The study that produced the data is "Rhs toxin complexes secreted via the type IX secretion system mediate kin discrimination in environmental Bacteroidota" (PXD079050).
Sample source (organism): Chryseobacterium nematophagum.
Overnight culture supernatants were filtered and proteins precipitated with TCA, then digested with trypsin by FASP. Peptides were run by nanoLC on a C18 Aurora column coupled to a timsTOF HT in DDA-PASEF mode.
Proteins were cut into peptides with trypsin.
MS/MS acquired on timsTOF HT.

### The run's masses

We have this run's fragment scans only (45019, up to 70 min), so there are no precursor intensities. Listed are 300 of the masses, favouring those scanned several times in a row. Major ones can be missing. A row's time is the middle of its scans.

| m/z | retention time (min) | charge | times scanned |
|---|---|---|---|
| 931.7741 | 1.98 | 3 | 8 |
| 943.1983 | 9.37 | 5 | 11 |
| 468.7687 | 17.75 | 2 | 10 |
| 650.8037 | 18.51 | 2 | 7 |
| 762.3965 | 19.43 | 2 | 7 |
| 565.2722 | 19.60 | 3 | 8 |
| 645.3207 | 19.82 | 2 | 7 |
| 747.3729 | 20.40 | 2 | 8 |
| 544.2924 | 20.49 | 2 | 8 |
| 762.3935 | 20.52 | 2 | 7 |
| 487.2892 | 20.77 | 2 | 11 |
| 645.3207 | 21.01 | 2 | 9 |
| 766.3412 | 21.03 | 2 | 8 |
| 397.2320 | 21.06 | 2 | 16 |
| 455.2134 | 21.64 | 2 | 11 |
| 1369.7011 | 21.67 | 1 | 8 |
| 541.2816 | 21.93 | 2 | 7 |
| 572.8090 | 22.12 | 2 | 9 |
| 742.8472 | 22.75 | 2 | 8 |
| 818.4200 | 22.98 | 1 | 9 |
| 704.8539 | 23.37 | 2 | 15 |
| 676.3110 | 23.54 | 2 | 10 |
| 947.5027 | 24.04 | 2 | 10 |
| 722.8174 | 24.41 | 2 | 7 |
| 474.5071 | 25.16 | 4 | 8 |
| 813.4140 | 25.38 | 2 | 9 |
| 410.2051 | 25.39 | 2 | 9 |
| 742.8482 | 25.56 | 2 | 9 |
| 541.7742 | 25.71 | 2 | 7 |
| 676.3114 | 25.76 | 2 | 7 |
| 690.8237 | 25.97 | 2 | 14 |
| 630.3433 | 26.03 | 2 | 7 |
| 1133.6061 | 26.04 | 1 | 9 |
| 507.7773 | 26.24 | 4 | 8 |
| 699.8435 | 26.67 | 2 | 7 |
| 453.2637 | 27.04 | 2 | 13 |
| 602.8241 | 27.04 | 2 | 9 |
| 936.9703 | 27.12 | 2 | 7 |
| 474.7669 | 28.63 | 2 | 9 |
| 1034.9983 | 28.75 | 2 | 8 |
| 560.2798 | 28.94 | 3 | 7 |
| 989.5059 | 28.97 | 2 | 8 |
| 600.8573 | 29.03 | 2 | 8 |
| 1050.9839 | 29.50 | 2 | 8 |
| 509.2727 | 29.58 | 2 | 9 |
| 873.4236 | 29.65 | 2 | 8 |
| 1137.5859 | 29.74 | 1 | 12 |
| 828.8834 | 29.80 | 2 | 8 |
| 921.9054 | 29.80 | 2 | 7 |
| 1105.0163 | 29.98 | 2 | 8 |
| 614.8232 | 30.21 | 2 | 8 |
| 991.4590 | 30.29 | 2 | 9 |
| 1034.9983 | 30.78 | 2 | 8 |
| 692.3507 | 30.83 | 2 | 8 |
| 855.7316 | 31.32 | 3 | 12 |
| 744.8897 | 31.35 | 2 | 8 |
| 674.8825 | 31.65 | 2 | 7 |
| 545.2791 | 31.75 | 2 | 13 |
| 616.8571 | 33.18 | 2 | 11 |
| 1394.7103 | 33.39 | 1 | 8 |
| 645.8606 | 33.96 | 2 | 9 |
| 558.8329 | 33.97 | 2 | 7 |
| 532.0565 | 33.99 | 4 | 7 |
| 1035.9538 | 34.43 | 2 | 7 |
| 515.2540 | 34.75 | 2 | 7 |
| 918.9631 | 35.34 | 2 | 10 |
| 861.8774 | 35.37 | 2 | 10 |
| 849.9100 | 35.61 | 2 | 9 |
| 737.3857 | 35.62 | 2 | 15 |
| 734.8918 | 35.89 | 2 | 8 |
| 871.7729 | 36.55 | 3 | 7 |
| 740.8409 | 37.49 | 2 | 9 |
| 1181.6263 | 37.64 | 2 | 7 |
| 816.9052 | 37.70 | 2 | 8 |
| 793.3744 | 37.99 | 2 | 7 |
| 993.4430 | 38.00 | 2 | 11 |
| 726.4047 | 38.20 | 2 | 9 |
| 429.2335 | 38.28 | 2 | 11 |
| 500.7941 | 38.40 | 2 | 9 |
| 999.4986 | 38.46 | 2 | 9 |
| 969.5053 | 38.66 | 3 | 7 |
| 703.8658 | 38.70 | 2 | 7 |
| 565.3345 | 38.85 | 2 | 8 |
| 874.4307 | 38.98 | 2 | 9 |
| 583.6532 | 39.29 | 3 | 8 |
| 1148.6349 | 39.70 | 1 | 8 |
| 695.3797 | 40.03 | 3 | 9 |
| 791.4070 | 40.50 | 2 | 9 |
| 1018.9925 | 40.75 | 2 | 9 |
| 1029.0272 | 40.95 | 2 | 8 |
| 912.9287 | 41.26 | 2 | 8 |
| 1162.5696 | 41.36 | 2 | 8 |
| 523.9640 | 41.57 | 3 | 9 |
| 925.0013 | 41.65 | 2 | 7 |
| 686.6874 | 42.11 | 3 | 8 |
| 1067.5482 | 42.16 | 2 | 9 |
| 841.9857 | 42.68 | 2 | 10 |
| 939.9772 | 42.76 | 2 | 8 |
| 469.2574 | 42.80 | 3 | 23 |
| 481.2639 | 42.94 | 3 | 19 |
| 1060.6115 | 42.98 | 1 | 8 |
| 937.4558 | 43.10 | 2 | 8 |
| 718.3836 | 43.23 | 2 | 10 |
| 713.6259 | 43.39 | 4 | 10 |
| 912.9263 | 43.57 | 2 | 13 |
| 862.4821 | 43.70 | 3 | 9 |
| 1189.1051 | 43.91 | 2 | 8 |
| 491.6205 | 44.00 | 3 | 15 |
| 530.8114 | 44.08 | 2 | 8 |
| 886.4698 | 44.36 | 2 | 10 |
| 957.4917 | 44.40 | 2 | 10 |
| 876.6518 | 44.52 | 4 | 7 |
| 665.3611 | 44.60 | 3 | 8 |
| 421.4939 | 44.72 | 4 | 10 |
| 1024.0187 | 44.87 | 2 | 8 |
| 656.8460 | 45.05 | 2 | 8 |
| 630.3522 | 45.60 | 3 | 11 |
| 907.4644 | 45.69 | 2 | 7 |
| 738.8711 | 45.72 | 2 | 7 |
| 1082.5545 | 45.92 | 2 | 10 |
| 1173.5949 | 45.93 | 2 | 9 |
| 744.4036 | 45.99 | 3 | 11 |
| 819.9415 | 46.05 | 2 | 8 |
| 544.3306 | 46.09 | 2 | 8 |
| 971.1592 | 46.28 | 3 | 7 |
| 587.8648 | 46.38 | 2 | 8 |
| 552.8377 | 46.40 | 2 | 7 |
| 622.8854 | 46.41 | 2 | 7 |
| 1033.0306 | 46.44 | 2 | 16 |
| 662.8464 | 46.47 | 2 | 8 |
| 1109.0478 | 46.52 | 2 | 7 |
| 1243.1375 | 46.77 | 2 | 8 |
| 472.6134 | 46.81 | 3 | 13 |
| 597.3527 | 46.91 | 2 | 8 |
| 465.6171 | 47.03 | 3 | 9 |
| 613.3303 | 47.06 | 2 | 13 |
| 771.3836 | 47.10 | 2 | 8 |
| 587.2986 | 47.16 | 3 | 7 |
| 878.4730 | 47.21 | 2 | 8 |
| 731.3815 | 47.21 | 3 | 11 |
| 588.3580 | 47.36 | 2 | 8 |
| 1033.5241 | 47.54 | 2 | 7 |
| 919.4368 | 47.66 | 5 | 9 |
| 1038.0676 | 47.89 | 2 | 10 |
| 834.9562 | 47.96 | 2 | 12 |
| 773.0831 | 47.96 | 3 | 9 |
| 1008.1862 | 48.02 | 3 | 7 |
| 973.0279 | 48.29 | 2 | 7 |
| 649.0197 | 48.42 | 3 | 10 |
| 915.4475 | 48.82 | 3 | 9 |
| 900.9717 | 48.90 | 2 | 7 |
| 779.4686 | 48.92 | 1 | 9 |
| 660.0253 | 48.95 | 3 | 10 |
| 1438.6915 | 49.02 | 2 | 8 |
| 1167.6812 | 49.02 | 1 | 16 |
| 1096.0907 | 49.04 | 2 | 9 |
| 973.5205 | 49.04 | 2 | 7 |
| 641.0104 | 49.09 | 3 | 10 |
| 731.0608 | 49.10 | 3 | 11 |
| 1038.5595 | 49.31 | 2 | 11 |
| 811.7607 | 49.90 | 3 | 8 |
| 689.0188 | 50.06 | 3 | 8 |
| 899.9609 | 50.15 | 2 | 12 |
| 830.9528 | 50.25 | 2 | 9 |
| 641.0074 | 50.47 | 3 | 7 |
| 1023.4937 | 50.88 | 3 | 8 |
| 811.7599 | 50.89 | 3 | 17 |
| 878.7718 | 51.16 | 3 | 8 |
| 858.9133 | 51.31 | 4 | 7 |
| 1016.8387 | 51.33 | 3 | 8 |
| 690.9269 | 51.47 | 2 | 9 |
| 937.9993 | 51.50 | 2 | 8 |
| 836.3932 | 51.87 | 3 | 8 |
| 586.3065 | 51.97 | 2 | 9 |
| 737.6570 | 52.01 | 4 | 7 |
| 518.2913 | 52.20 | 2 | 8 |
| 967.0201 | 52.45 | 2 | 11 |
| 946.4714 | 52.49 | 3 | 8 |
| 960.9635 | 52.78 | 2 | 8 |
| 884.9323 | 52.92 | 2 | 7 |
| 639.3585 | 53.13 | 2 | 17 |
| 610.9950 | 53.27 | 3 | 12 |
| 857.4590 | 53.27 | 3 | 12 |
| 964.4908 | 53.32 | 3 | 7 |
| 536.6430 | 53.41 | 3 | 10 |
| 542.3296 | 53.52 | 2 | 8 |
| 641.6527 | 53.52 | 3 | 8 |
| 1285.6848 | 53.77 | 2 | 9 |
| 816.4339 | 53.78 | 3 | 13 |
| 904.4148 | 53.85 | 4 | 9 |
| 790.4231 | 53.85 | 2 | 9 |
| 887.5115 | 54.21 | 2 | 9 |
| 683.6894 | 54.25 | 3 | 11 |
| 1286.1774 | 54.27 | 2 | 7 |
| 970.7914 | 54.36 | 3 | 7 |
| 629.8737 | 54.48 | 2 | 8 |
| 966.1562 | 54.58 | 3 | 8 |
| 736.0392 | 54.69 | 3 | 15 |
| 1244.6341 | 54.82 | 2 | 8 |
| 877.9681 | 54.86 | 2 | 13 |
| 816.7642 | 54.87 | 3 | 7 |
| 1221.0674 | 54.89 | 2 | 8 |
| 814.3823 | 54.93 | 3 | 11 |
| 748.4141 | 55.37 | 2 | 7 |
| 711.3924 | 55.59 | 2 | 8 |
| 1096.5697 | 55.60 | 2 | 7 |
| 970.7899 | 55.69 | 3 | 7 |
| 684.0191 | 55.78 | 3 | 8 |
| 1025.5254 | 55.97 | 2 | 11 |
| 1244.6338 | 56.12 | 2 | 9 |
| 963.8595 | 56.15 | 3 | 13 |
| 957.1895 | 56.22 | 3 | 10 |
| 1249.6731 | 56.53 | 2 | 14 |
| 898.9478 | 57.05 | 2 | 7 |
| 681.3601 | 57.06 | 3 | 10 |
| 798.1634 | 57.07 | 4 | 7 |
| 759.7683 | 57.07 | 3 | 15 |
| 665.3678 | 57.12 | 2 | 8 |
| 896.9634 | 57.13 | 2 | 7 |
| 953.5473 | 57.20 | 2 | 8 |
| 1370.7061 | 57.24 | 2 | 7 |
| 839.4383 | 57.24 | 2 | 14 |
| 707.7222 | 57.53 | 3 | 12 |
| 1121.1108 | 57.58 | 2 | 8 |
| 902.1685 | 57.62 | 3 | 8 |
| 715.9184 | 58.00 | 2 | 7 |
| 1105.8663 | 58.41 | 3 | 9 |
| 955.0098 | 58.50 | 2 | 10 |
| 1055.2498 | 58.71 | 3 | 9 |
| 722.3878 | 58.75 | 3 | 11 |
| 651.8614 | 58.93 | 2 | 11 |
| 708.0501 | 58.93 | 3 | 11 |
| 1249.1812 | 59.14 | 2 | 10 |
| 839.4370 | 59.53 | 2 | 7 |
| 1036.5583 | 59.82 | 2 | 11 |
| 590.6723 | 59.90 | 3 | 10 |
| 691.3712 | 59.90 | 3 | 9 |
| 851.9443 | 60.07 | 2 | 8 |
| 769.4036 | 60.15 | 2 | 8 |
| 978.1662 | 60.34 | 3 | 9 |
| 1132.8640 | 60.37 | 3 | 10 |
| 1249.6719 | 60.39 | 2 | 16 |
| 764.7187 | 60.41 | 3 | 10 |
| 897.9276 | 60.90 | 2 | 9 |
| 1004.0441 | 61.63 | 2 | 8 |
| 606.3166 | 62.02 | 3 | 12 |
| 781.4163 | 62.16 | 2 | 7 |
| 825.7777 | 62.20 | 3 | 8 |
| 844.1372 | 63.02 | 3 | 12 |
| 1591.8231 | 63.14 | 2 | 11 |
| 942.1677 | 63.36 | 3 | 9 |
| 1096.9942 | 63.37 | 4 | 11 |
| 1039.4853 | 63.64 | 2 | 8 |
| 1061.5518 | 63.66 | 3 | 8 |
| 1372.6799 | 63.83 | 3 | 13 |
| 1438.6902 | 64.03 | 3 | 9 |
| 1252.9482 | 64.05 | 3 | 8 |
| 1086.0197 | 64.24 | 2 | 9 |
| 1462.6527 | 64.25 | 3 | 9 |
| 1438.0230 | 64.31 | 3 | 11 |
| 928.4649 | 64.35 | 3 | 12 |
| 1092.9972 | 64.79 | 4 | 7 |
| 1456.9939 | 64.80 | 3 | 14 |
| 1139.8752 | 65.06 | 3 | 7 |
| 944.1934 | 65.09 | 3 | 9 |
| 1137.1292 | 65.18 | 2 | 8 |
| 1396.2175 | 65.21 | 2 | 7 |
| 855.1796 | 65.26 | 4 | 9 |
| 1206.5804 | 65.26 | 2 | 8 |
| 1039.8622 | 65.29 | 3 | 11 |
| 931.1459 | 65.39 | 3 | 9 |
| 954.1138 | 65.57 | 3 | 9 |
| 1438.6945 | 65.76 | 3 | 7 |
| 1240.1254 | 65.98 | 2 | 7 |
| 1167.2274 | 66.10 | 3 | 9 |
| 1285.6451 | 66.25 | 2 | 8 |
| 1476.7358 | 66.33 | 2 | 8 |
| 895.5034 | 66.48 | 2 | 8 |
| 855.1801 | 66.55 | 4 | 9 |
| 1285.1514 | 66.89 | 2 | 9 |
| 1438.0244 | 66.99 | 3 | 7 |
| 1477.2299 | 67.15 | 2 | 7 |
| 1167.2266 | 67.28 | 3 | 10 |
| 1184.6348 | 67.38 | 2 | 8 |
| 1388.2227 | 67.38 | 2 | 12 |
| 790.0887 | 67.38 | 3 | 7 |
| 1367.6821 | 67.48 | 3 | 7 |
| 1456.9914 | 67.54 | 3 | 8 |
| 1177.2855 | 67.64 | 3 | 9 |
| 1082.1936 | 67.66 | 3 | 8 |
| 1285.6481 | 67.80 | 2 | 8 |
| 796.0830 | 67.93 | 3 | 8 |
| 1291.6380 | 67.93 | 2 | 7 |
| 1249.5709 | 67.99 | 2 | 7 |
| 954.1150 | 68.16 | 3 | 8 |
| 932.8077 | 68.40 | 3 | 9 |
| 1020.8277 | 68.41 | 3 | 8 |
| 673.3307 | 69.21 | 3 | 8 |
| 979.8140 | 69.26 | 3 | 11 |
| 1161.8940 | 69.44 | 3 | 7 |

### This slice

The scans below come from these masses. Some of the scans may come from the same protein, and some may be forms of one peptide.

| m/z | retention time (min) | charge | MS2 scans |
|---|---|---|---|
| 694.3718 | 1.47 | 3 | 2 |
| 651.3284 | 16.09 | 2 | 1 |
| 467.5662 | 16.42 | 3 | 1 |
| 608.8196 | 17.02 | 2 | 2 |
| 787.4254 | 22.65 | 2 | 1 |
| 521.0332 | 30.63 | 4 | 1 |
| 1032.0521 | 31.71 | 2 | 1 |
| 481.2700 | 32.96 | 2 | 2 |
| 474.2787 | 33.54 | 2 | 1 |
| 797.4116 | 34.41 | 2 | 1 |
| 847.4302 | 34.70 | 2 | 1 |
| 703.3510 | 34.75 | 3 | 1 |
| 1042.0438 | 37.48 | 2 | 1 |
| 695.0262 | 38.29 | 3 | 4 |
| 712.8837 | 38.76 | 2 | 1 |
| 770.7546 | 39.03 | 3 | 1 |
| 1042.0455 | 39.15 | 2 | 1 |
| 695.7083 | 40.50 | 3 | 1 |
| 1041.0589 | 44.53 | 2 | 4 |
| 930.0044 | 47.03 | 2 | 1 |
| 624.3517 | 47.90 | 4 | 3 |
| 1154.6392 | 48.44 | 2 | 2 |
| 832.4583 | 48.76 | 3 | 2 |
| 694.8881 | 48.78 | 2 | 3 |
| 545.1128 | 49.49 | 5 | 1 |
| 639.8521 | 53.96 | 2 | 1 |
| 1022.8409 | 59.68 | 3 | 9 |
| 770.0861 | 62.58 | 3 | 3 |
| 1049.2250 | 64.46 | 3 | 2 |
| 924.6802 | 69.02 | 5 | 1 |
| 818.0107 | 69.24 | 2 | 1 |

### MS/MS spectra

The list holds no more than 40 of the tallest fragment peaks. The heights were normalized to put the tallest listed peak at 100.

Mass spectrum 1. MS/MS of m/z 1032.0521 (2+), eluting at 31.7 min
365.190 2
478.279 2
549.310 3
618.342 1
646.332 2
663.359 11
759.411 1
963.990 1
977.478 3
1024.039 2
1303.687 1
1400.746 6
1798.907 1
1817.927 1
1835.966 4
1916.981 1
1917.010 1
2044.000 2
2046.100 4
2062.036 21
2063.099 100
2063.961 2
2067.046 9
Peaks accounted for: 365.190 = b3, 478.279 = b4, 549.310 = b5, 646.332 = b6-NH3, 663.359 = b6, 1303.687 = y13, 1400.746 = y14, 1817.927 = b18, 1835.966 = y18, 1916.981 = b19, 2063.099 = p
Peptide: VQHIANPPADGSSIAYT[-18.0106]LVK [0.10] / VQHIANPPADGSS[-18.0106]IAYTLVK [0.10] / VQHIANPPADGS[-18.0106]SIAYTLVK [0.10] / VQHIANPPAD[-18.0106]GSSIAYTLVK [0.05]
These differ only in where the modification sits.
From: DUF4377 domain-containing protein (D1632_09285, A0A3M7LDV6), if the peptide is right

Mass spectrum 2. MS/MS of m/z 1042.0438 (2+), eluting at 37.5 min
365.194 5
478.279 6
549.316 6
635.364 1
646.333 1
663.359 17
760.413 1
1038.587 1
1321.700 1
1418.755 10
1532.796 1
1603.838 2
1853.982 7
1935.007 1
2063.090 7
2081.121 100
Peaks accounted for: 365.194 = b3, 478.279 = b4, 549.316 = b5, 646.333 = b6-H2O, 1038.587 = y10, 1321.700 = y13, 1418.755 = y14
Peptide: VQHIAN[+0.9840]PPADGSSIAYTLVK at M+1 [0.85]
From: DUF4377 domain-containing protein (D1632_09285, A0A3M7LDV6)

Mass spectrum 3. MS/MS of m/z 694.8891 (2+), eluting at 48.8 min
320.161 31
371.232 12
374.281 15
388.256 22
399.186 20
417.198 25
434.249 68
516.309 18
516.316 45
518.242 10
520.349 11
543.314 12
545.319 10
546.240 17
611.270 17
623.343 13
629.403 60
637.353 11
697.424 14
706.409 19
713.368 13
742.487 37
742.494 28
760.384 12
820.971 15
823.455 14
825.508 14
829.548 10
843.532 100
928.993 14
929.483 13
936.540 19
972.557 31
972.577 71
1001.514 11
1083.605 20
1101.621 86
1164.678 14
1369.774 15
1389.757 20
Peaks accounted for: 371.232 = y3-NH3, 388.256 = y3, 399.186 = b4-H2O, 417.198 = b4, 516.316 = y4, 546.240 = b5, 629.403 = y5, 742.487 = y6, 760.384 = b7, 843.532 = y7, 972.577 = y8, 1001.514 = b9, 1083.605 = y9-H2O, 1101.621 = y9
Peptide: SSIEETLIQQLK [0.99]
From: SnoaL-like domain-containing protein (D1632_09170, A0A3M7LCG9)

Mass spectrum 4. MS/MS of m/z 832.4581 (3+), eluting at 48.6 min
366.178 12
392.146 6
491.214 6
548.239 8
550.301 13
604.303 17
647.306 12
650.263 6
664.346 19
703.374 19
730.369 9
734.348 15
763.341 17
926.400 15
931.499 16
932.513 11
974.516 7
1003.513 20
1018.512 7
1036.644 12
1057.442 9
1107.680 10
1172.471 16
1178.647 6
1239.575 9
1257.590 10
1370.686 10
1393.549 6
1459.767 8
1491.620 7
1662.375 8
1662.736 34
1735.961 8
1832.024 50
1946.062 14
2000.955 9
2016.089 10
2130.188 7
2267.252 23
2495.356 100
Peaks accounted for: 366.178 = b3, 550.301 = b5, 664.346 = b6, 730.369 = b15++, 1036.644 = y9, 1107.680 = y10, 1257.590 = b13-H2O, 1370.686 = b14-H2O, 1832.024 = y18, 1946.062 = y19, 2130.188 = y21, 2267.252 = y22, 2495.356 = p
Peptide: VQ[+0.9840]HIANPPADGSSIAYTLVKVVSK [0.85]
From: DUF4377 domain-containing protein (D1632_09285, A0A3M7LDV6)

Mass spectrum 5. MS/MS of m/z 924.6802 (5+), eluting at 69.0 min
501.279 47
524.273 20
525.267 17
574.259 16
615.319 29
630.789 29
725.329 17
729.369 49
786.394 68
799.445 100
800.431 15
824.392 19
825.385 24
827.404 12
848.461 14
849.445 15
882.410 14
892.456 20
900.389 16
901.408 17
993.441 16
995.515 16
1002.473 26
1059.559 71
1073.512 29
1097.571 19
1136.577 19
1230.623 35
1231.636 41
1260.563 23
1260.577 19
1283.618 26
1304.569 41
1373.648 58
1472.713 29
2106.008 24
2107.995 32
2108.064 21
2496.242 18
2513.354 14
Peaks accounted for: no ion series assigned
Peptide: none found

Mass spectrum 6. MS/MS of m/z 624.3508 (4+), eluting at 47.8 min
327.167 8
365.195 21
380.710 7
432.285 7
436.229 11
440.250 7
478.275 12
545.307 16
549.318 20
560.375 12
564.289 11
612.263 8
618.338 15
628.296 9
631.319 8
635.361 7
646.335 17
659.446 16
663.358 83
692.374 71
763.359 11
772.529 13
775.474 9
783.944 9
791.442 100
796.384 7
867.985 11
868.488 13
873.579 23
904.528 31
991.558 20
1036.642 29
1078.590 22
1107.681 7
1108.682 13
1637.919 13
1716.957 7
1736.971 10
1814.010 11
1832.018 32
Against scan 4, this peptide measures about 0.98 Da lighter. The peaks in common include that scan's y9, y10 and y18. Moved by the same mass: that scan's b3 to 365.195, b5 to 549.318, b6 to 663.358.
Peaks accounted for: 365.195 = b3, 380.710 = b7++, 432.285 = y4, 436.229 = internal HIAN, 478.275 = b4, 549.318 = b5, 560.375 = y5, 635.361 = a6, 646.335 = b6-NH3, 659.446 = y6, 663.358 = b6, 772.529 = y7, 783.944 = y15++, 867.985 = y17++, 868.488 = y17++ 13C, 873.579 = y8, 1036.642 = y9, 1107.681 = y10, 1637.919 = y16, 1716.957 = y17-H2O, 1814.010 = y18-H2O, 1832.018 = y18
Peptide: VQHIANPPADGSSIAYTLVKVVSK [0.99]
From: DUF4377 domain-containing protein (D1632_09285, A0A3M7LDV6)

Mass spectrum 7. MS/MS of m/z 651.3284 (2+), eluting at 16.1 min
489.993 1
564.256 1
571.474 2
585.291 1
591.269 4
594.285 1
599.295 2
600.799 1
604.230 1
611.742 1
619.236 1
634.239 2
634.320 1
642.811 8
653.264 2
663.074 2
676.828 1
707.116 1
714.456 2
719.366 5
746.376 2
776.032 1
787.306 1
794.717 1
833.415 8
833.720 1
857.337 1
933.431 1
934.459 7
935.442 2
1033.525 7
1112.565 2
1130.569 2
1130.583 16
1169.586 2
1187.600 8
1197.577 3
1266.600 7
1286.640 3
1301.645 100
Peaks accounted for: 585.291 = y11-H2O++, 591.269 = y5, 642.811 = p-NH3++, 719.366 = y6, 833.415 = y7, 934.459 = y8, 1033.525 = y9, 1112.565 = y10-H2O, 1130.583 = y10, 1169.586 = y11-H2O, 1187.600 = y11, 1301.645 = p
Peptide: NGPVTNKEEASR [0.99]
From: Alpha/beta hydrolase (D1632_11235, A0A3M7LBK7)

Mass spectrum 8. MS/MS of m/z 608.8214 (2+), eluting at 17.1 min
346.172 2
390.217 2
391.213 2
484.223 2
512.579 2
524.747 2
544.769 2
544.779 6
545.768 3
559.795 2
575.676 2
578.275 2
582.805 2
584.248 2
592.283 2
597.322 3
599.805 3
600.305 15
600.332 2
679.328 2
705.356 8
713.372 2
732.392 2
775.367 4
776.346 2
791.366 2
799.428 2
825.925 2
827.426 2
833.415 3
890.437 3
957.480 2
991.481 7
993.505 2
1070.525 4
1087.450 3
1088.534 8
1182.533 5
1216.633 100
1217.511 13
Peaks accounted for: 390.217 = y4, 544.769 = y11++, 599.805 = p-H2O++, 600.305 = p-NH3++, 705.356 = y7, 799.428 = a8, 827.426 = b8, 833.415 = y8, 890.437 = y9, 991.481 = y10, 1070.525 = y11-H2O, 1088.534 = y11, 1216.633 = p
Peptide: KPTGQSLN[+0.9840]GSAR [0.85] / KPTGQ[+0.9840]SLNGSAR [0.05]
These differ only in where the modification sits.
From: TonB-dependent siderophore receptor (D1632_01600, A0A3M7LGN4)

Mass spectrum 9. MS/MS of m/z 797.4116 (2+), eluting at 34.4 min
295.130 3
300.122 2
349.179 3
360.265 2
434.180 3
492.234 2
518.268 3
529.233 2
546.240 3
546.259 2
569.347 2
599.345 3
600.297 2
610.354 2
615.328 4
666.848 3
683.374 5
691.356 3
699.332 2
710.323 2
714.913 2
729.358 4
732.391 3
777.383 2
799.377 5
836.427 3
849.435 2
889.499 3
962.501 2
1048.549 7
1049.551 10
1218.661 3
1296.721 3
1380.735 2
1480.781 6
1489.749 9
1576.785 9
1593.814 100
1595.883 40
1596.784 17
Peaks accounted for: 529.233 = b5-NH3, 546.259 = b5, 683.374 = y12++, 729.358 = b7-NH3, 1048.549 = y9, 1218.661 = y11, 1593.814 = p
Peptide: NNFGLSLSKDEIEK [0.60]
From: Class I SAM-dependent methyltransferase (D1632_04635, A0A3M7LCP4), if the peptide is right

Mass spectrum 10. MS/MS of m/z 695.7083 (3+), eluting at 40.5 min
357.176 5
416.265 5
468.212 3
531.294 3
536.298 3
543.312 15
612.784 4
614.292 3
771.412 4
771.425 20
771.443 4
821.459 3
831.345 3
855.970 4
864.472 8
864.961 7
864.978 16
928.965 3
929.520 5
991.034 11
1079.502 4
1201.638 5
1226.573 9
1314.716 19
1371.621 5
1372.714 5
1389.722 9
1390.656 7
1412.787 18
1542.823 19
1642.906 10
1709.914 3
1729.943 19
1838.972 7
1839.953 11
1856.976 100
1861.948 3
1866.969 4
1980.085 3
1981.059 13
Peaks accounted for: 357.176 = b3, 416.265 = y3, 543.312 = y10++, 771.425 = y14++, 864.472 = y16++, 864.978 = y16++ 13C, 1412.787 = y13, 1709.914 = y16-H2O, 1838.972 = y17-H2O, 1839.953 = y17-NH3, 1856.976 = y17
Peptide: NIESVEVIDGSGRVVNQIR at M+1 [0.90]
From: T9SS C-terminal target domain-containing protein (D1632_04965, A0A3M7LFJ5)

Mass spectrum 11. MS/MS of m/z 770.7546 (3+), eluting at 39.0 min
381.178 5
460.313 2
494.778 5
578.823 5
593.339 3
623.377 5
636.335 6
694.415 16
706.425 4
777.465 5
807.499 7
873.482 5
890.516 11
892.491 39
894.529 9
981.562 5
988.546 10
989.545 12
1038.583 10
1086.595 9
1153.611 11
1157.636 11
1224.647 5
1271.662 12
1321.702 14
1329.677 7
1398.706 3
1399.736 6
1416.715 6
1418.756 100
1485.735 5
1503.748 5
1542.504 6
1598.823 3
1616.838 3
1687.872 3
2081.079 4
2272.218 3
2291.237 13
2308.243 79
Peaks accounted for: 381.178 = internal AN[+0.9840]PP, 460.313 = y4, 593.339 = b5, 623.377 = y5, 694.415 = y6, 706.425 = b6, 777.465 = b7, 807.499 = y7, 892.491 = b8, 894.529 = y8, 981.562 = y9, 989.545 = b9, 1038.583 = y10, 1086.595 = b10, 1153.611 = y11, 1157.636 = b11, 1224.647 = y12, 1321.702 = y13, 1329.677 = b13, 1398.706 = b14-H2O, 1416.715 = b14, 1418.756 = y14, 1485.735 = b15-H2O, 1503.748 = b15, 1598.823 = b16-H2O, 1616.838 = b16, 1687.872 = b17
Peptide: VKVQ[+0.9840]HIAN[+0.9840]PPADGSSIAYTLVK [0.65]
From: DUF4377 domain-containing protein (D1632_09285, A0A3M7LDV6), if the peptide is right

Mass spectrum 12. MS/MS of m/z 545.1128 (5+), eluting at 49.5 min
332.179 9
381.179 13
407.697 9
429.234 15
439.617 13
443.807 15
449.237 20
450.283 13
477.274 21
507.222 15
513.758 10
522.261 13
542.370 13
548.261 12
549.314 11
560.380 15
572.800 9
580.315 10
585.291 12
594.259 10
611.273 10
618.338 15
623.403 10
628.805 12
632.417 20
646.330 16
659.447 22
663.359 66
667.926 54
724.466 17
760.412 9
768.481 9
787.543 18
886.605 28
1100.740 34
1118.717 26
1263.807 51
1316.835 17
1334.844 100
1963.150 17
Compared with scan 6, this peptide measures about 227.15 Da heavier. The peaks in common include that scan's b5 and b6. Moved by the same mass: that scan's y4 to 659.447 (y6 here), y5 to 787.543 (y7 here), y6 to 886.605 (y8 here), y8 to 1100.740 (y10 here), y9 to 1263.807 (y11 here).
Peaks accounted for: 332.179 = b6++, 381.179 = internal PPAD, 429.234 = b8++, 443.807 = y8++, 477.274 = internal YTLV, 513.758 = b10-NH3++, 522.261 = b10++, 542.370 = y5-H2O, 549.314 = b5, 560.380 = y5, 585.291 = b12-H2O++, 623.403 = y11-H2O++, 628.805 = b13-H2O++, 646.330 = b6-NH3, 659.447 = y6, 663.359 = b6, 667.926 = y12++, 724.466 = y13++, 760.412 = b7, 787.543 = y7, 886.605 = y8, 1100.740 = y10, 1263.807 = y11, 1316.835 = y12-H2O, 1334.844 = y12
Peptide: VQHIANPPADGSSIAYTLVKVVSKVK [0.99]
From: DUF4377 domain-containing protein (D1632_09285, A0A3M7LDV6)

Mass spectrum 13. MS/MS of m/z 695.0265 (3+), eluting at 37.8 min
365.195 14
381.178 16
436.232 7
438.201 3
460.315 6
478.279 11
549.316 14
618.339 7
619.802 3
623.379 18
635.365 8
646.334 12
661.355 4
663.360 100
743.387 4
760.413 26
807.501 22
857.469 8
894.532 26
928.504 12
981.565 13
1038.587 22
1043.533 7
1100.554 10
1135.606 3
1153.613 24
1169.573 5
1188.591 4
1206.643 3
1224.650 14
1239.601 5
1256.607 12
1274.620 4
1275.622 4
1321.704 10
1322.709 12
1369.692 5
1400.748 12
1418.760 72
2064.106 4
Peaks accounted for: 365.195 = b3, 381.178 = internal AN[+0.9840]PP, 438.201 = internal PPADG, 460.315 = y4, 478.279 = b4, 549.316 = b5, 623.379 = y5, 646.334 = b6-H2O, 661.355 = y13++, 743.387 = b7-H2O, 807.501 = y7, 894.532 = y8, 981.565 = y9, 1038.587 = y10, 1135.606 = y11-H2O, 1153.613 = y11, 1206.643 = y12-H2O, 1224.650 = y12, 1321.704 = y13, 1322.709 = y13 13C, 1400.748 = y14-H2O, 1418.760 = y14
Peptide: VQHIAN[+0.9840]PPADGSSIAYTLVK at M+1 [0.90]
From: DUF4377 domain-containing protein (D1632_09285, A0A3M7LDV6)

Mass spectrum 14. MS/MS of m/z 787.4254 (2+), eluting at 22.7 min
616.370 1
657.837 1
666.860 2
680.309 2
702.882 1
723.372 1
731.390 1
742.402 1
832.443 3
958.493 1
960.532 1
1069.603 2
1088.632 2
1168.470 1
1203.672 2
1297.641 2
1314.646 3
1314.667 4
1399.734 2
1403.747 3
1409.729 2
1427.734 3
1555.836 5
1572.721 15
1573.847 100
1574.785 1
Peaks accounted for: 616.370 = y5, 657.837 = b12++, 666.860 = y11++, 731.390 = y6, 742.402 = b7, 832.443 = y7, 958.493 = b9, 960.532 = y8, 1088.632 = y9, 1203.672 = y10, 1297.641 = b12-NH3, 1314.646 = b12, 1314.667 = y11-H2O, 1403.747 = y12, 1409.729 = b13-H2O, 1427.734 = b13, 1573.847 = p
Peptide: GLAEDKKTDENLIK [0.99]
From: SufE family protein (D1632_02360, A0A3M7LFK7)

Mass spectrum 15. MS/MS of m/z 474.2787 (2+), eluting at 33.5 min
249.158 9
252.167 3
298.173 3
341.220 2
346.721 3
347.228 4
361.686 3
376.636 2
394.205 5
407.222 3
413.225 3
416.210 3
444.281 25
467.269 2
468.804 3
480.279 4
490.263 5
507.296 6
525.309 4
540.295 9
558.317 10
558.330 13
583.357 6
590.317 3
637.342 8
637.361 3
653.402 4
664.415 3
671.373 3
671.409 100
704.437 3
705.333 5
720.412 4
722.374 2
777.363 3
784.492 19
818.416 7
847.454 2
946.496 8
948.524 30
Peaks accounted for: 249.158 = a2, 298.173 = internal PSL, 341.220 = internal IIN, 347.228 = y3, 444.281 = y4, 558.330 = y5, 653.402 = y6-H2O, 671.409 = y6, 784.492 = y7
Peptide: YIINPSLK [0.99]
From: TonB-dependent siderophore receptor (D1632_01600, A0A3M7LGN4)

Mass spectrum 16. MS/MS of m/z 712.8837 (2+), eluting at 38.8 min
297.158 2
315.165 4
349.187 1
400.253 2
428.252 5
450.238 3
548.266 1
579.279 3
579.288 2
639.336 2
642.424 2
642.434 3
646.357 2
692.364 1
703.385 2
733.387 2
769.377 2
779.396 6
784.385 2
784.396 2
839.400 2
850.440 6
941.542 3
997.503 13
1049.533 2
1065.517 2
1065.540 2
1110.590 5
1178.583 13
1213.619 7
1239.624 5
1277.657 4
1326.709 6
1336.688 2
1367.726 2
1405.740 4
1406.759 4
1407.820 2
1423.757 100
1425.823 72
Peaks accounted for: 297.158 = b3-H2O, 315.165 = b3, 349.187 = y3, 400.253 = a4, 428.252 = b4, 450.238 = y4, 579.279 = y5, 646.357 = b6, 692.364 = y6, 733.387 = b7, 779.396 = y7, 850.440 = y8, 997.503 = y9, 1110.590 = y10, 1239.624 = y11, 1367.726 = y12
Peptide: GKEIFASIETMAK [0.99]
From: Acyl carrier protein (D1631_04670, A0A3M7TDZ8)

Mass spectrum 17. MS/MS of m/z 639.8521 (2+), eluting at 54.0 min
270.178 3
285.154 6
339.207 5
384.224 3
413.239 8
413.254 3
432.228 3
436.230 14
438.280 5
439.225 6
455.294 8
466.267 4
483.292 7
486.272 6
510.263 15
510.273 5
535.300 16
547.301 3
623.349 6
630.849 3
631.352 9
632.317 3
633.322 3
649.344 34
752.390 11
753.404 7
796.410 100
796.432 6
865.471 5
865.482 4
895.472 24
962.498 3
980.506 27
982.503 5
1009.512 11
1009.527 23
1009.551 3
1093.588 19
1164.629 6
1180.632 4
Peaks accounted for: 270.178 = b3, 285.154 = internal GLN, 384.224 = b4, 436.230 = y3, 455.294 = a5, 466.267 = b5-NH3, 483.292 = b5, 535.300 = y4, 630.849 = p-H2O++, 632.317 = y5-NH3, 649.344 = y5, 796.410 = y6, 895.472 = y7, 1009.527 = y8
Peptide: VGLNVFNVFNR [0.99]
From: TonB-dependent siderophore receptor (D1632_01600, A0A3M7LGN4)
Probable second peptide in the scan: LALDLEIATYR, 2+, precursor 639.36. Ions: 413.239 = b4, 510.263 = y4, 623.349 = y5, 752.390 = y6, 865.482 = y7, 980.506 = y8, 1093.588 = y9, 1164.629 = y10

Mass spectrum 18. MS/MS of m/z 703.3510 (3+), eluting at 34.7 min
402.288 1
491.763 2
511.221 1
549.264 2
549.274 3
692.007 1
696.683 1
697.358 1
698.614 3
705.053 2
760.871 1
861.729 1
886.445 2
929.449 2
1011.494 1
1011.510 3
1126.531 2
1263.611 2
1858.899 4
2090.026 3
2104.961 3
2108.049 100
Peaks accounted for: 491.763 = b8++, 549.264 = b9++, 697.358 = p-H2O+++, 760.871 = y12++, 929.449 = y15++, 1011.510 = y8, 1126.531 = y9, 1263.611 = y10
Peptide: HLSHLAWHDPLQEAYYK [0.90]
From: OmpA family protein (D1632_16260, A0A3M7L582)

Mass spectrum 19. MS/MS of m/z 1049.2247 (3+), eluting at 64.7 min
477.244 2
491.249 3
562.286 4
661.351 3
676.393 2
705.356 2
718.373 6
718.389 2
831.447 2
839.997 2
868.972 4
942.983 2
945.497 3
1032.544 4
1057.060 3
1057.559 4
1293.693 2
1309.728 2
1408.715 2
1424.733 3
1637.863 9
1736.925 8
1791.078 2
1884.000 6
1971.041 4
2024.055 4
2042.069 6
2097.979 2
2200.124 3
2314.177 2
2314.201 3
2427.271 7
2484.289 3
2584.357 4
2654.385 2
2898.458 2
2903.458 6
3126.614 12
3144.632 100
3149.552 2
Peaks accounted for: no ion series assigned
Peptide: no peptide assigned
Seems to contain ions of: IKPSTVHSAFQIDNVVFSAASNLGVADQTK, 3+, precursor 1048.89. Ions: 491.249 = y4, 562.286 = y5, 661.351 = y6, 718.373 = y7, 945.497 = y9, 1309.728 = b12, 1408.715 = y14, 1637.863 = b15, 1736.925 = b16, 1884.000 = b17, 1971.041 = b18, 2042.069 = b19, 2314.177 = b22, 2427.271 = b23, 2484.289 = b24, 2654.385 = b26, 2903.458 = y28

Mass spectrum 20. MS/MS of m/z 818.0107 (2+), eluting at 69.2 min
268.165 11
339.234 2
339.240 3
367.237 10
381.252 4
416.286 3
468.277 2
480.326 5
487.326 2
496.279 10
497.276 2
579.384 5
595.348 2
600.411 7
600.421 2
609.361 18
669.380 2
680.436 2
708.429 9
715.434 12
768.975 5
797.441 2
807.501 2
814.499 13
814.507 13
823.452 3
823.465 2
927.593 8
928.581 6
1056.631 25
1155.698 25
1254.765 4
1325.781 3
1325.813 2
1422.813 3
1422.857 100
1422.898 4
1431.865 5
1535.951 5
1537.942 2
Peaks accounted for: 268.165 = internal PAV, 367.237 = internal PAVV, 381.252 = b4, 416.286 = y4, 480.326 = b5, 487.326 = y5, 496.279 = internal PAVVE, 579.384 = b6, 600.411 = y6, 609.361 = internal PAVVEI, 680.436 = a7, 708.429 = b7, 715.434 = y7, 814.507 = y8, 927.593 = y9, 1056.631 = y10, 1155.698 = y11, 1254.765 = y12, 1325.813 = y13, 1422.857 = y14, 1535.951 = y15
Peptide: VLPAVVEIVDIAGLVK [0.99]
From: Ribosome-binding ATPase YchF (ychF, A0A3M7TI02)

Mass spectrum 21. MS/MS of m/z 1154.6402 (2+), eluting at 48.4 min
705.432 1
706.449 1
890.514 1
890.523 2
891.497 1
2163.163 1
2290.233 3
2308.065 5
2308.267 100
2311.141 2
Peaks accounted for: 705.432 = b6, 890.523 = b8, 2308.267 = p
Peptide: VKVQHIANPPADGSSIAYTLVK [0.60]
From: DUF4377 domain-containing protein (D1632_09285, A0A3M7LDV6), if the peptide is right

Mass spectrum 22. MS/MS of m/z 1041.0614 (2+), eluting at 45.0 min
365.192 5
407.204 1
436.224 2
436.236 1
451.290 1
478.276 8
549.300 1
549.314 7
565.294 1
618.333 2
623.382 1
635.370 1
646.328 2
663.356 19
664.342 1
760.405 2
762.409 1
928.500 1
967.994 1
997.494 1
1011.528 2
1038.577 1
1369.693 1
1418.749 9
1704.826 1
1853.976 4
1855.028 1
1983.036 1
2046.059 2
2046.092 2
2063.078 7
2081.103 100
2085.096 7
Compared with scan 6, the neutral mass is about 413.27 Da lighter. The peaks in common include that scan's b3, b4, b5 and b6. Moved by the same mass: scan 6's y9 to 623.382 (y5 here), y18 to 1418.749 (y14 here).
Peaks accounted for: 365.192 = b3, 478.276 = b4, 549.314 = b5, 623.382 = y5, 646.328 = b6-NH3, 663.356 = b6, 760.405 = b7, 928.500 = b9, 967.994 = b19++, 1038.577 = y10, 1369.693 = b14-H2O, 1418.749 = y14, 1704.826 = b17-H2O, 1853.976 = y18, 2081.103 = p
Peptide: VQHIANPPADGSSIAYTLVK [0.99]
From: DUF4377 domain-containing protein (D1632_09285, A0A3M7LDV6)

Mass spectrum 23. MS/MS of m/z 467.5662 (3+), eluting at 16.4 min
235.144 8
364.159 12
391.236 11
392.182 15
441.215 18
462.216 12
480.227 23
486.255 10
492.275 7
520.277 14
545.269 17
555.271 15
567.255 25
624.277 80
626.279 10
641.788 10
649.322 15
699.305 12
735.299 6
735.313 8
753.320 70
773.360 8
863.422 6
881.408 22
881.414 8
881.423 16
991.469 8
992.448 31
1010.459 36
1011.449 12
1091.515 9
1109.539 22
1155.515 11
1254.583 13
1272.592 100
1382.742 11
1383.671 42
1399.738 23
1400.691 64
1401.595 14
Peaks accounted for: 391.236 = b3, 392.182 = internal YVE, 441.215 = y8++, 462.216 = y4-H2O, 480.227 = y4, 486.255 = internal VEKE, 520.277 = b4, 555.271 = y10++, 567.255 = y5, 624.277 = y6, 735.313 = y7-H2O, 753.320 = y7, 881.414 = y8, 991.469 = b9-NH3, 992.448 = y9-H2O, 1010.459 = y9, 1091.515 = y10-H2O, 1109.539 = y10, 1254.583 = y11-H2O, 1272.592 = y11, 1400.691 = p
Peptide: KYVEKEGSSSMR [0.99]
From: TonB-dependent siderophore receptor (D1632_01600, A0A3M7LGN4)

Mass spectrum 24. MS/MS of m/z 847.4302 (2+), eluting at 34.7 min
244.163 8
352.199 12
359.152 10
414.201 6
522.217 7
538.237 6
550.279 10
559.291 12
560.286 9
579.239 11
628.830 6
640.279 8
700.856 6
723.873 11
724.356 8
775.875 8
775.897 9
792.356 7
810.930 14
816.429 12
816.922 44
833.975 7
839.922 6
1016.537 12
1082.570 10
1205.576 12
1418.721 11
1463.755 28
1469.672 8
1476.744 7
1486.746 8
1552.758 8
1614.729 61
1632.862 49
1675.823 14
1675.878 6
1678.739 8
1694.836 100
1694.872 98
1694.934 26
Peaks accounted for: 359.152 = b3, 522.217 = b4, 559.291 = y4, 579.239 = b5, 700.856 = b12-H2O++, 723.873 = y12-NH3++, 1016.537 = y8, 1418.721 = b12, 1463.755 = y12
Peptide: TEQYGVTDLKPWEK [0.99]
From: Biopolymer transporter ExbD (D1631_17605, A0A3M7L7X5)

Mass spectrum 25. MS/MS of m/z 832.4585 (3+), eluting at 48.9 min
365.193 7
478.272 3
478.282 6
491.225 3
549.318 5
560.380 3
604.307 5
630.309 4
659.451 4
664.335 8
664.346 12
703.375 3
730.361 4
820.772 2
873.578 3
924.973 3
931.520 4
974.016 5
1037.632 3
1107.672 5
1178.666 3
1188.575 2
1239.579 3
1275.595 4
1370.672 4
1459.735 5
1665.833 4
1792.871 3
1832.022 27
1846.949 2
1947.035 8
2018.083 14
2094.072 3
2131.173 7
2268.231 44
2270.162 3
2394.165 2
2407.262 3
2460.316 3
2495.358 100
Same precursor as scan 4 and at about the same time. A modification may sit on another residue here, which would move the fragments between the two sites. Recurring here: that scan's b6, b15++, y10 and y18.
Peaks accounted for: 365.193 = b3, 478.282 = b4, 549.318 = b5, 560.380 = y5, 659.451 = y6, 664.346 = b6, 730.361 = b15++, 873.578 = y8, 974.016 = y19++, 1107.672 = y10, 1188.575 = b12, 1275.595 = b13, 1370.672 = b14-H2O, 1459.735 = b15, 1832.022 = y18, 1947.035 = y19, 2018.083 = y20, 2131.173 = y21, 2268.231 = y22, 2495.358 = p
Peptide: VQHIAN[+0.9840]PPADGSSIAYTLVKVVSK [0.99]
From: DUF4377 domain-containing protein (D1632_09285, A0A3M7LDV6)

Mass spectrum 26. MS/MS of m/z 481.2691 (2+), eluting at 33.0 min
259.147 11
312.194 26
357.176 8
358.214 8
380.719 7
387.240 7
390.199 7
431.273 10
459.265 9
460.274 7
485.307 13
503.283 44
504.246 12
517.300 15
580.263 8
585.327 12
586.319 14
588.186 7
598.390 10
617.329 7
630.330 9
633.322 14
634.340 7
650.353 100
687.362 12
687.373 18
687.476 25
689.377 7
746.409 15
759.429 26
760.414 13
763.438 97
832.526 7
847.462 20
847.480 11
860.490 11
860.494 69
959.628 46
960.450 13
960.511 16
Peaks accounted for: 312.194 = b3, 357.176 = internal IDQ, 358.214 = internal PLF, 390.199 = y3, 459.265 = b4, 503.283 = y4, 504.246 = internal FIDQ, 633.322 = y5-NH3, 650.353 = y5, 687.373 = b6, 746.409 = y6-NH3, 763.438 = y6, 860.490 = y7
Peptide: TPLFIDQK [0.99]
From: OmpA family protein (D1632_16260, A0A3M7L582)

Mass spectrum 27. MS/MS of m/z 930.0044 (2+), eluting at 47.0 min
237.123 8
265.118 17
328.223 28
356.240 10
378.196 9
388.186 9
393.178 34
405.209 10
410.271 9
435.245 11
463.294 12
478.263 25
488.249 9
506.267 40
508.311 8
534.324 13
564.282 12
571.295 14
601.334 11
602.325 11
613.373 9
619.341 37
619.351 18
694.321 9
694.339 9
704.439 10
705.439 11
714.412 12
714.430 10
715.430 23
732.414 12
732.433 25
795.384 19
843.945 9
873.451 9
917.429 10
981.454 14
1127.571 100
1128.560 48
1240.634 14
Peaks accounted for: 328.223 = b3, 393.178 = internal TYQ, 405.209 = internal YQI, 564.282 = y9++, 571.295 = y4, 601.334 = b5-H2O, 602.325 = b5-NH3, 619.341 = b5, 714.412 = b6-H2O, 732.433 = b6, 873.451 = y14++, 917.429 = y7, 1127.571 = y9, 1240.634 = y10
Peptide: IITYQIPLNMTHTWK [0.90]
From: M1 family peptidase (D1632_02925, A0A3M7LHB6)

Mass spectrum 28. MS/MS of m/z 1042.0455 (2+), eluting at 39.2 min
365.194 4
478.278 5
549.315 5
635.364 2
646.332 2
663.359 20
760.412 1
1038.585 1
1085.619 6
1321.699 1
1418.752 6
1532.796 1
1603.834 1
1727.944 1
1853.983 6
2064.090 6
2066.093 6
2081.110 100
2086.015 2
Peaks accounted for: 365.194 = b3, 478.278 = b4, 549.315 = b5, 646.332 = b6-H2O, 1038.585 = y10, 1321.699 = y13, 1418.752 = y14
Peptide: VQHIAN[+0.9840]PPADGSSIAYTLVK at M+1 [0.85]
From: DUF4377 domain-containing protein (D1632_09285, A0A3M7LDV6)

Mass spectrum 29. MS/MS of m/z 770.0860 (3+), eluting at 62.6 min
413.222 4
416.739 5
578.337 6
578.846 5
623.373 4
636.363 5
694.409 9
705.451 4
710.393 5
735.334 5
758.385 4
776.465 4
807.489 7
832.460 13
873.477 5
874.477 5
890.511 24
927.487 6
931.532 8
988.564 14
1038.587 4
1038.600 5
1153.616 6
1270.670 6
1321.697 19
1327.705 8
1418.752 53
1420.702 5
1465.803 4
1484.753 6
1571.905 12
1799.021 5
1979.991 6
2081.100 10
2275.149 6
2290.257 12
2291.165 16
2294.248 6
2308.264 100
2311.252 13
Against scan 22, the neutral mass is about 227.13 Da heavier. The peaks in common include scan 22's y5, y10 and y14. Moved by the same mass: that scan's y18 to 2081.100 (y20 here).
Peaks accounted for: 578.337 = b11++, 623.373 = y5, 694.409 = y6, 705.451 = b6, 758.385 = y15-NH3++, 776.465 = b7, 807.489 = y7, 873.477 = b8-NH3, 874.477 = b8-NH3 13C, 890.511 = b8, 927.487 = y18++, 1038.587 = y10, 1153.616 = y11, 1270.670 = b12, 1321.697 = y13, 1327.705 = b13, 1418.752 = y14, 1484.753 = b15-NH3, 2081.100 = y20, 2308.264 = p
Peptide: VKVQHIANPPADGSSIAYTLVK [0.90]
From: DUF4377 domain-containing protein (D1632_09285, A0A3M7LDV6)

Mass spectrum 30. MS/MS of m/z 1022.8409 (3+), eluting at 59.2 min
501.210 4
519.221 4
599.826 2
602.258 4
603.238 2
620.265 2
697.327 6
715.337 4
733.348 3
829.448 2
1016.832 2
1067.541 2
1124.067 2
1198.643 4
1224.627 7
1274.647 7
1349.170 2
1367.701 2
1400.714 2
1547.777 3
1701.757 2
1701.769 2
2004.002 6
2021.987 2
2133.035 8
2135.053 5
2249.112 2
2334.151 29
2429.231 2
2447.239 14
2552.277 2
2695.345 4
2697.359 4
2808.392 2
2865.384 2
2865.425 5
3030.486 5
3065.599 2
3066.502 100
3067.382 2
Peaks accounted for: 501.210 = b5-H2O, 519.221 = b5, 599.826 = y10++, 602.258 = b6-H2O, 603.238 = b6-NH3, 620.265 = b6, 715.337 = b7-H2O, 733.348 = b7, 829.448 = y6, 1016.832 = p-NH3+++, 1198.643 = y10, 2004.002 = y18, 2133.035 = y19, 2429.231 = y22-NH3, 2808.392 = y25, 2865.425 = y26
Peptide: EAGNFTISLEGTEGLFSNGQAIYLYDKK at M+1 [0.90]
From: T9SS C-terminal target domain-containing protein (D1632_04965, A0A3M7LFJ5)

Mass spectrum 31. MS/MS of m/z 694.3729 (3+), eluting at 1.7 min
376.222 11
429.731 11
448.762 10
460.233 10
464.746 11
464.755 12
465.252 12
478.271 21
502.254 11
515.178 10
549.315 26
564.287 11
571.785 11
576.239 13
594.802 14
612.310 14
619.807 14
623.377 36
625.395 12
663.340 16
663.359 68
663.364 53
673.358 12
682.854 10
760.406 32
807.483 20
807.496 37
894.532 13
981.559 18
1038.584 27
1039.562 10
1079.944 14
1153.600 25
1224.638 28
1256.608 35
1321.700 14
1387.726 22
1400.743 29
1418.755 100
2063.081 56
Same neutral mass as scan 22, in a different charge state, but 43 min earlier. Shared peaks include that scan's b4, b5, b6, b7, y5, y10 and y14.
Peaks accounted for: 464.755 = b9++, 465.252 = b9++ 13C, 478.271 = b4, 549.315 = b5, 623.377 = y5, 663.359 = b6, 760.406 = b7, 807.496 = y7, 894.532 = y8, 981.559 = y9, 1038.584 = y10, 1153.600 = y11, 1224.638 = y12, 1256.608 = b13-H2O, 1321.700 = y13, 1400.743 = y14-H2O, 1418.755 = y14
Peptide: VQHIANPPADGSSIAYTLVK [0.99]
From: DUF4377 domain-containing protein (D1632_09285, A0A3M7LDV6)

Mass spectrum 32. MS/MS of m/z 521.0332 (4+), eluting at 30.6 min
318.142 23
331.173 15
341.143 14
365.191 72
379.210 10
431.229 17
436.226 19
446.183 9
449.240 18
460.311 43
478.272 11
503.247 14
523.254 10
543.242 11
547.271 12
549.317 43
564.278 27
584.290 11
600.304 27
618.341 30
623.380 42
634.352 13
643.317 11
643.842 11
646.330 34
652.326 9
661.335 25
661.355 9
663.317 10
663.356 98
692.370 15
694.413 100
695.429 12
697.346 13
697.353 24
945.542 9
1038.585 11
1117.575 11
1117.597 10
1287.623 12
Same neutral mass as scan 22, in a different charge state, but 14 min earlier. Shared peaks include that scan's b3, b4, b5, b6, y5 and y10.
Peaks accounted for: 341.143 = internal PADG, 365.191 = b3, 379.210 = internal QHI, 436.226 = internal HIAN, 449.240 = internal IAYT, 460.311 = y4, 478.272 = b4, 549.317 = b5, 623.380 = y5, 646.330 = b6-NH3, 661.355 = y13++, 663.356 = b6, 694.413 = y6, 1038.585 = y10
Peptide: VQHIANPPADGSSIAYTLVK [0.90]
From: DUF4377 domain-containing protein (D1632_09285, A0A3M7LDV6)

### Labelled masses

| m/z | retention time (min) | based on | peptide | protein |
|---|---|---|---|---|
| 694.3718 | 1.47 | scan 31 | VQHIANPPADGSSIAYTLVK | DUF4377 domain-containing protein (A0A3M7LDV6) |
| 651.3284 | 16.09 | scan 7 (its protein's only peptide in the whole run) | NGPVTNKEEASR | Alpha/beta hydrolase (A0A3M7LBK7) (rests on one peptide) |
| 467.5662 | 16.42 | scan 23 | KYVEKEGSSSMR | TonB-dependent siderophore receptor (A0A3M7LGN4) |
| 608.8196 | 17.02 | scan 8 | KPTGQSLN[+0.9840]GSAR (site uncertain) | TonB-dependent siderophore receptor (A0A3M7LGN4) |
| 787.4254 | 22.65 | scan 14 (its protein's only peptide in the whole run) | GLAEDKKTDENLIK | SufE family protein (A0A3M7LFK7) (rests on one peptide) |
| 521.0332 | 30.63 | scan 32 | VQHIANPPADGSSIAYTLVK | DUF4377 domain-containing protein (A0A3M7LDV6) |
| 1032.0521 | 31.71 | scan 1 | VQHIANPPADGSSIAYT[-18.0106]LVK (only a guess) | DUF4377 domain-containing protein (A0A3M7LDV6), if the peptide is right |
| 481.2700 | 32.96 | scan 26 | TPLFIDQK | OmpA family protein (A0A3M7L582) |
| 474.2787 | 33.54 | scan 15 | YIINPSLK | TonB-dependent siderophore receptor (A0A3M7LGN4) |
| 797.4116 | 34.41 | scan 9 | NNFGLSLSKDEIEK (uncertain) | Class I SAM-dependent methyltransferase (A0A3M7LCP4), if the peptide is right |
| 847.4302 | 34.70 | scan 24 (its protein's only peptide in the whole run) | TEQYGVTDLKPWEK | Biopolymer transporter ExbD (A0A3M7L7X5) (rests on one peptide) |
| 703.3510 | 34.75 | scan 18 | HLSHLAWHDPLQEAYYK | OmpA family protein (A0A3M7L582) |
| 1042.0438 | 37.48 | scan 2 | VQHIAN[+0.9840]PPADGSSIAYTLVK at M+1 | DUF4377 domain-containing protein (A0A3M7LDV6) |
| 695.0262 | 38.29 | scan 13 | VQHIAN[+0.9840]PPADGSSIAYTLVK at M+1 | DUF4377 domain-containing protein (A0A3M7LDV6) |
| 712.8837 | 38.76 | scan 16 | GKEIFASIETMAK | Acyl carrier protein (A0A3M7TDZ8) |
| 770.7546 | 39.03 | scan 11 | VKVQ[+0.9840]HIAN[+0.9840]PPADGSSIAYTLVK (uncertain) | DUF4377 domain-containing protein (A0A3M7LDV6), if the peptide is right |
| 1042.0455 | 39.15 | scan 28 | VQHIAN[+0.9840]PPADGSSIAYTLVK at M+1 | DUF4377 domain-containing protein (A0A3M7LDV6) |
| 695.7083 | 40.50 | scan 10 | NIESVEVIDGSGRVVNQIR at M+1 | T9SS C-terminal target domain-containing protein (A0A3M7LFJ5) |
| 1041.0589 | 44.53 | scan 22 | VQHIANPPADGSSIAYTLVK | DUF4377 domain-containing protein (A0A3M7LDV6) |
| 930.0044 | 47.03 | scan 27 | IITYQIPLNMTHTWK | M1 family peptidase (A0A3M7LHB6) |
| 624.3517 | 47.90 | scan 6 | VQHIANPPADGSSIAYTLVKVVSK | DUF4377 domain-containing protein (A0A3M7LDV6) |
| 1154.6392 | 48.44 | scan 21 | VKVQHIANPPADGSSIAYTLVK (uncertain) | DUF4377 domain-containing protein (A0A3M7LDV6), if the peptide is right |
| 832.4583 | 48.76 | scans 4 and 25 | VQHIAN[+0.9840]PPADGSSIAYTLVKVVSK | DUF4377 domain-containing protein (A0A3M7LDV6) |
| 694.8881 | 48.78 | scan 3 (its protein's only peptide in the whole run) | SSIEETLIQQLK | SnoaL-like domain-containing protein (A0A3M7LCG9) (rests on one peptide) |
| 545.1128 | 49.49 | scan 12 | VQHIANPPADGSSIAYTLVKVVSKVK | DUF4377 domain-containing protein (A0A3M7LDV6) |
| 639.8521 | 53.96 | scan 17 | VGLNVFNVFNR | TonB-dependent siderophore receptor (A0A3M7LGN4) |
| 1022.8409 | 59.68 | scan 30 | EAGNFTISLEGTEGLFSNGQAIYLYDKK at M+1 | T9SS C-terminal target domain-containing protein (A0A3M7LFJ5) |
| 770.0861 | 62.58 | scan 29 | VKVQHIANPPADGSSIAYTLVK | DUF4377 domain-containing protein (A0A3M7LDV6) |
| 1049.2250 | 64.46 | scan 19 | unknown | - |
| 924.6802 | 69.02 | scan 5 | unknown | - |
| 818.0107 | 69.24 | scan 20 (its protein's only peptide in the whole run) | VLPAVVEIVDIAGLVK | ychF (rests on one peptide) |

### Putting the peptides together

- Scans 2, 4, 6, 12, 13, 22, 25, 28, 29, 31 and 32: 4 peptides of DUF4377 domain-containing protein (D1632_09285, A0A3M7LDV6). These scans cover residues 92-119 of its 120 residues. Scans 1, 11 and 21 may belong here too.
- Scans 8, 15, 17 and 23: 4 peptides of TonB-dependent siderophore receptor (D1632_01600, A0A3M7LGN4). These scans cover residues 41-52, 163-174, 220-227 and 672-682 of its 712 residues.
- Scans 10 and 30: 2 peptides of T9SS C-terminal target domain-containing protein (D1632_04965, A0A3M7LFJ5). These scans cover residues 664-691 and 755-773 of its 806 residues.
- Scans 18 and 26: 2 peptides of OmpA family protein (D1632_16260, A0A3M7L582). These scans cover residues 187-194 and 277-293 of its 370 residues.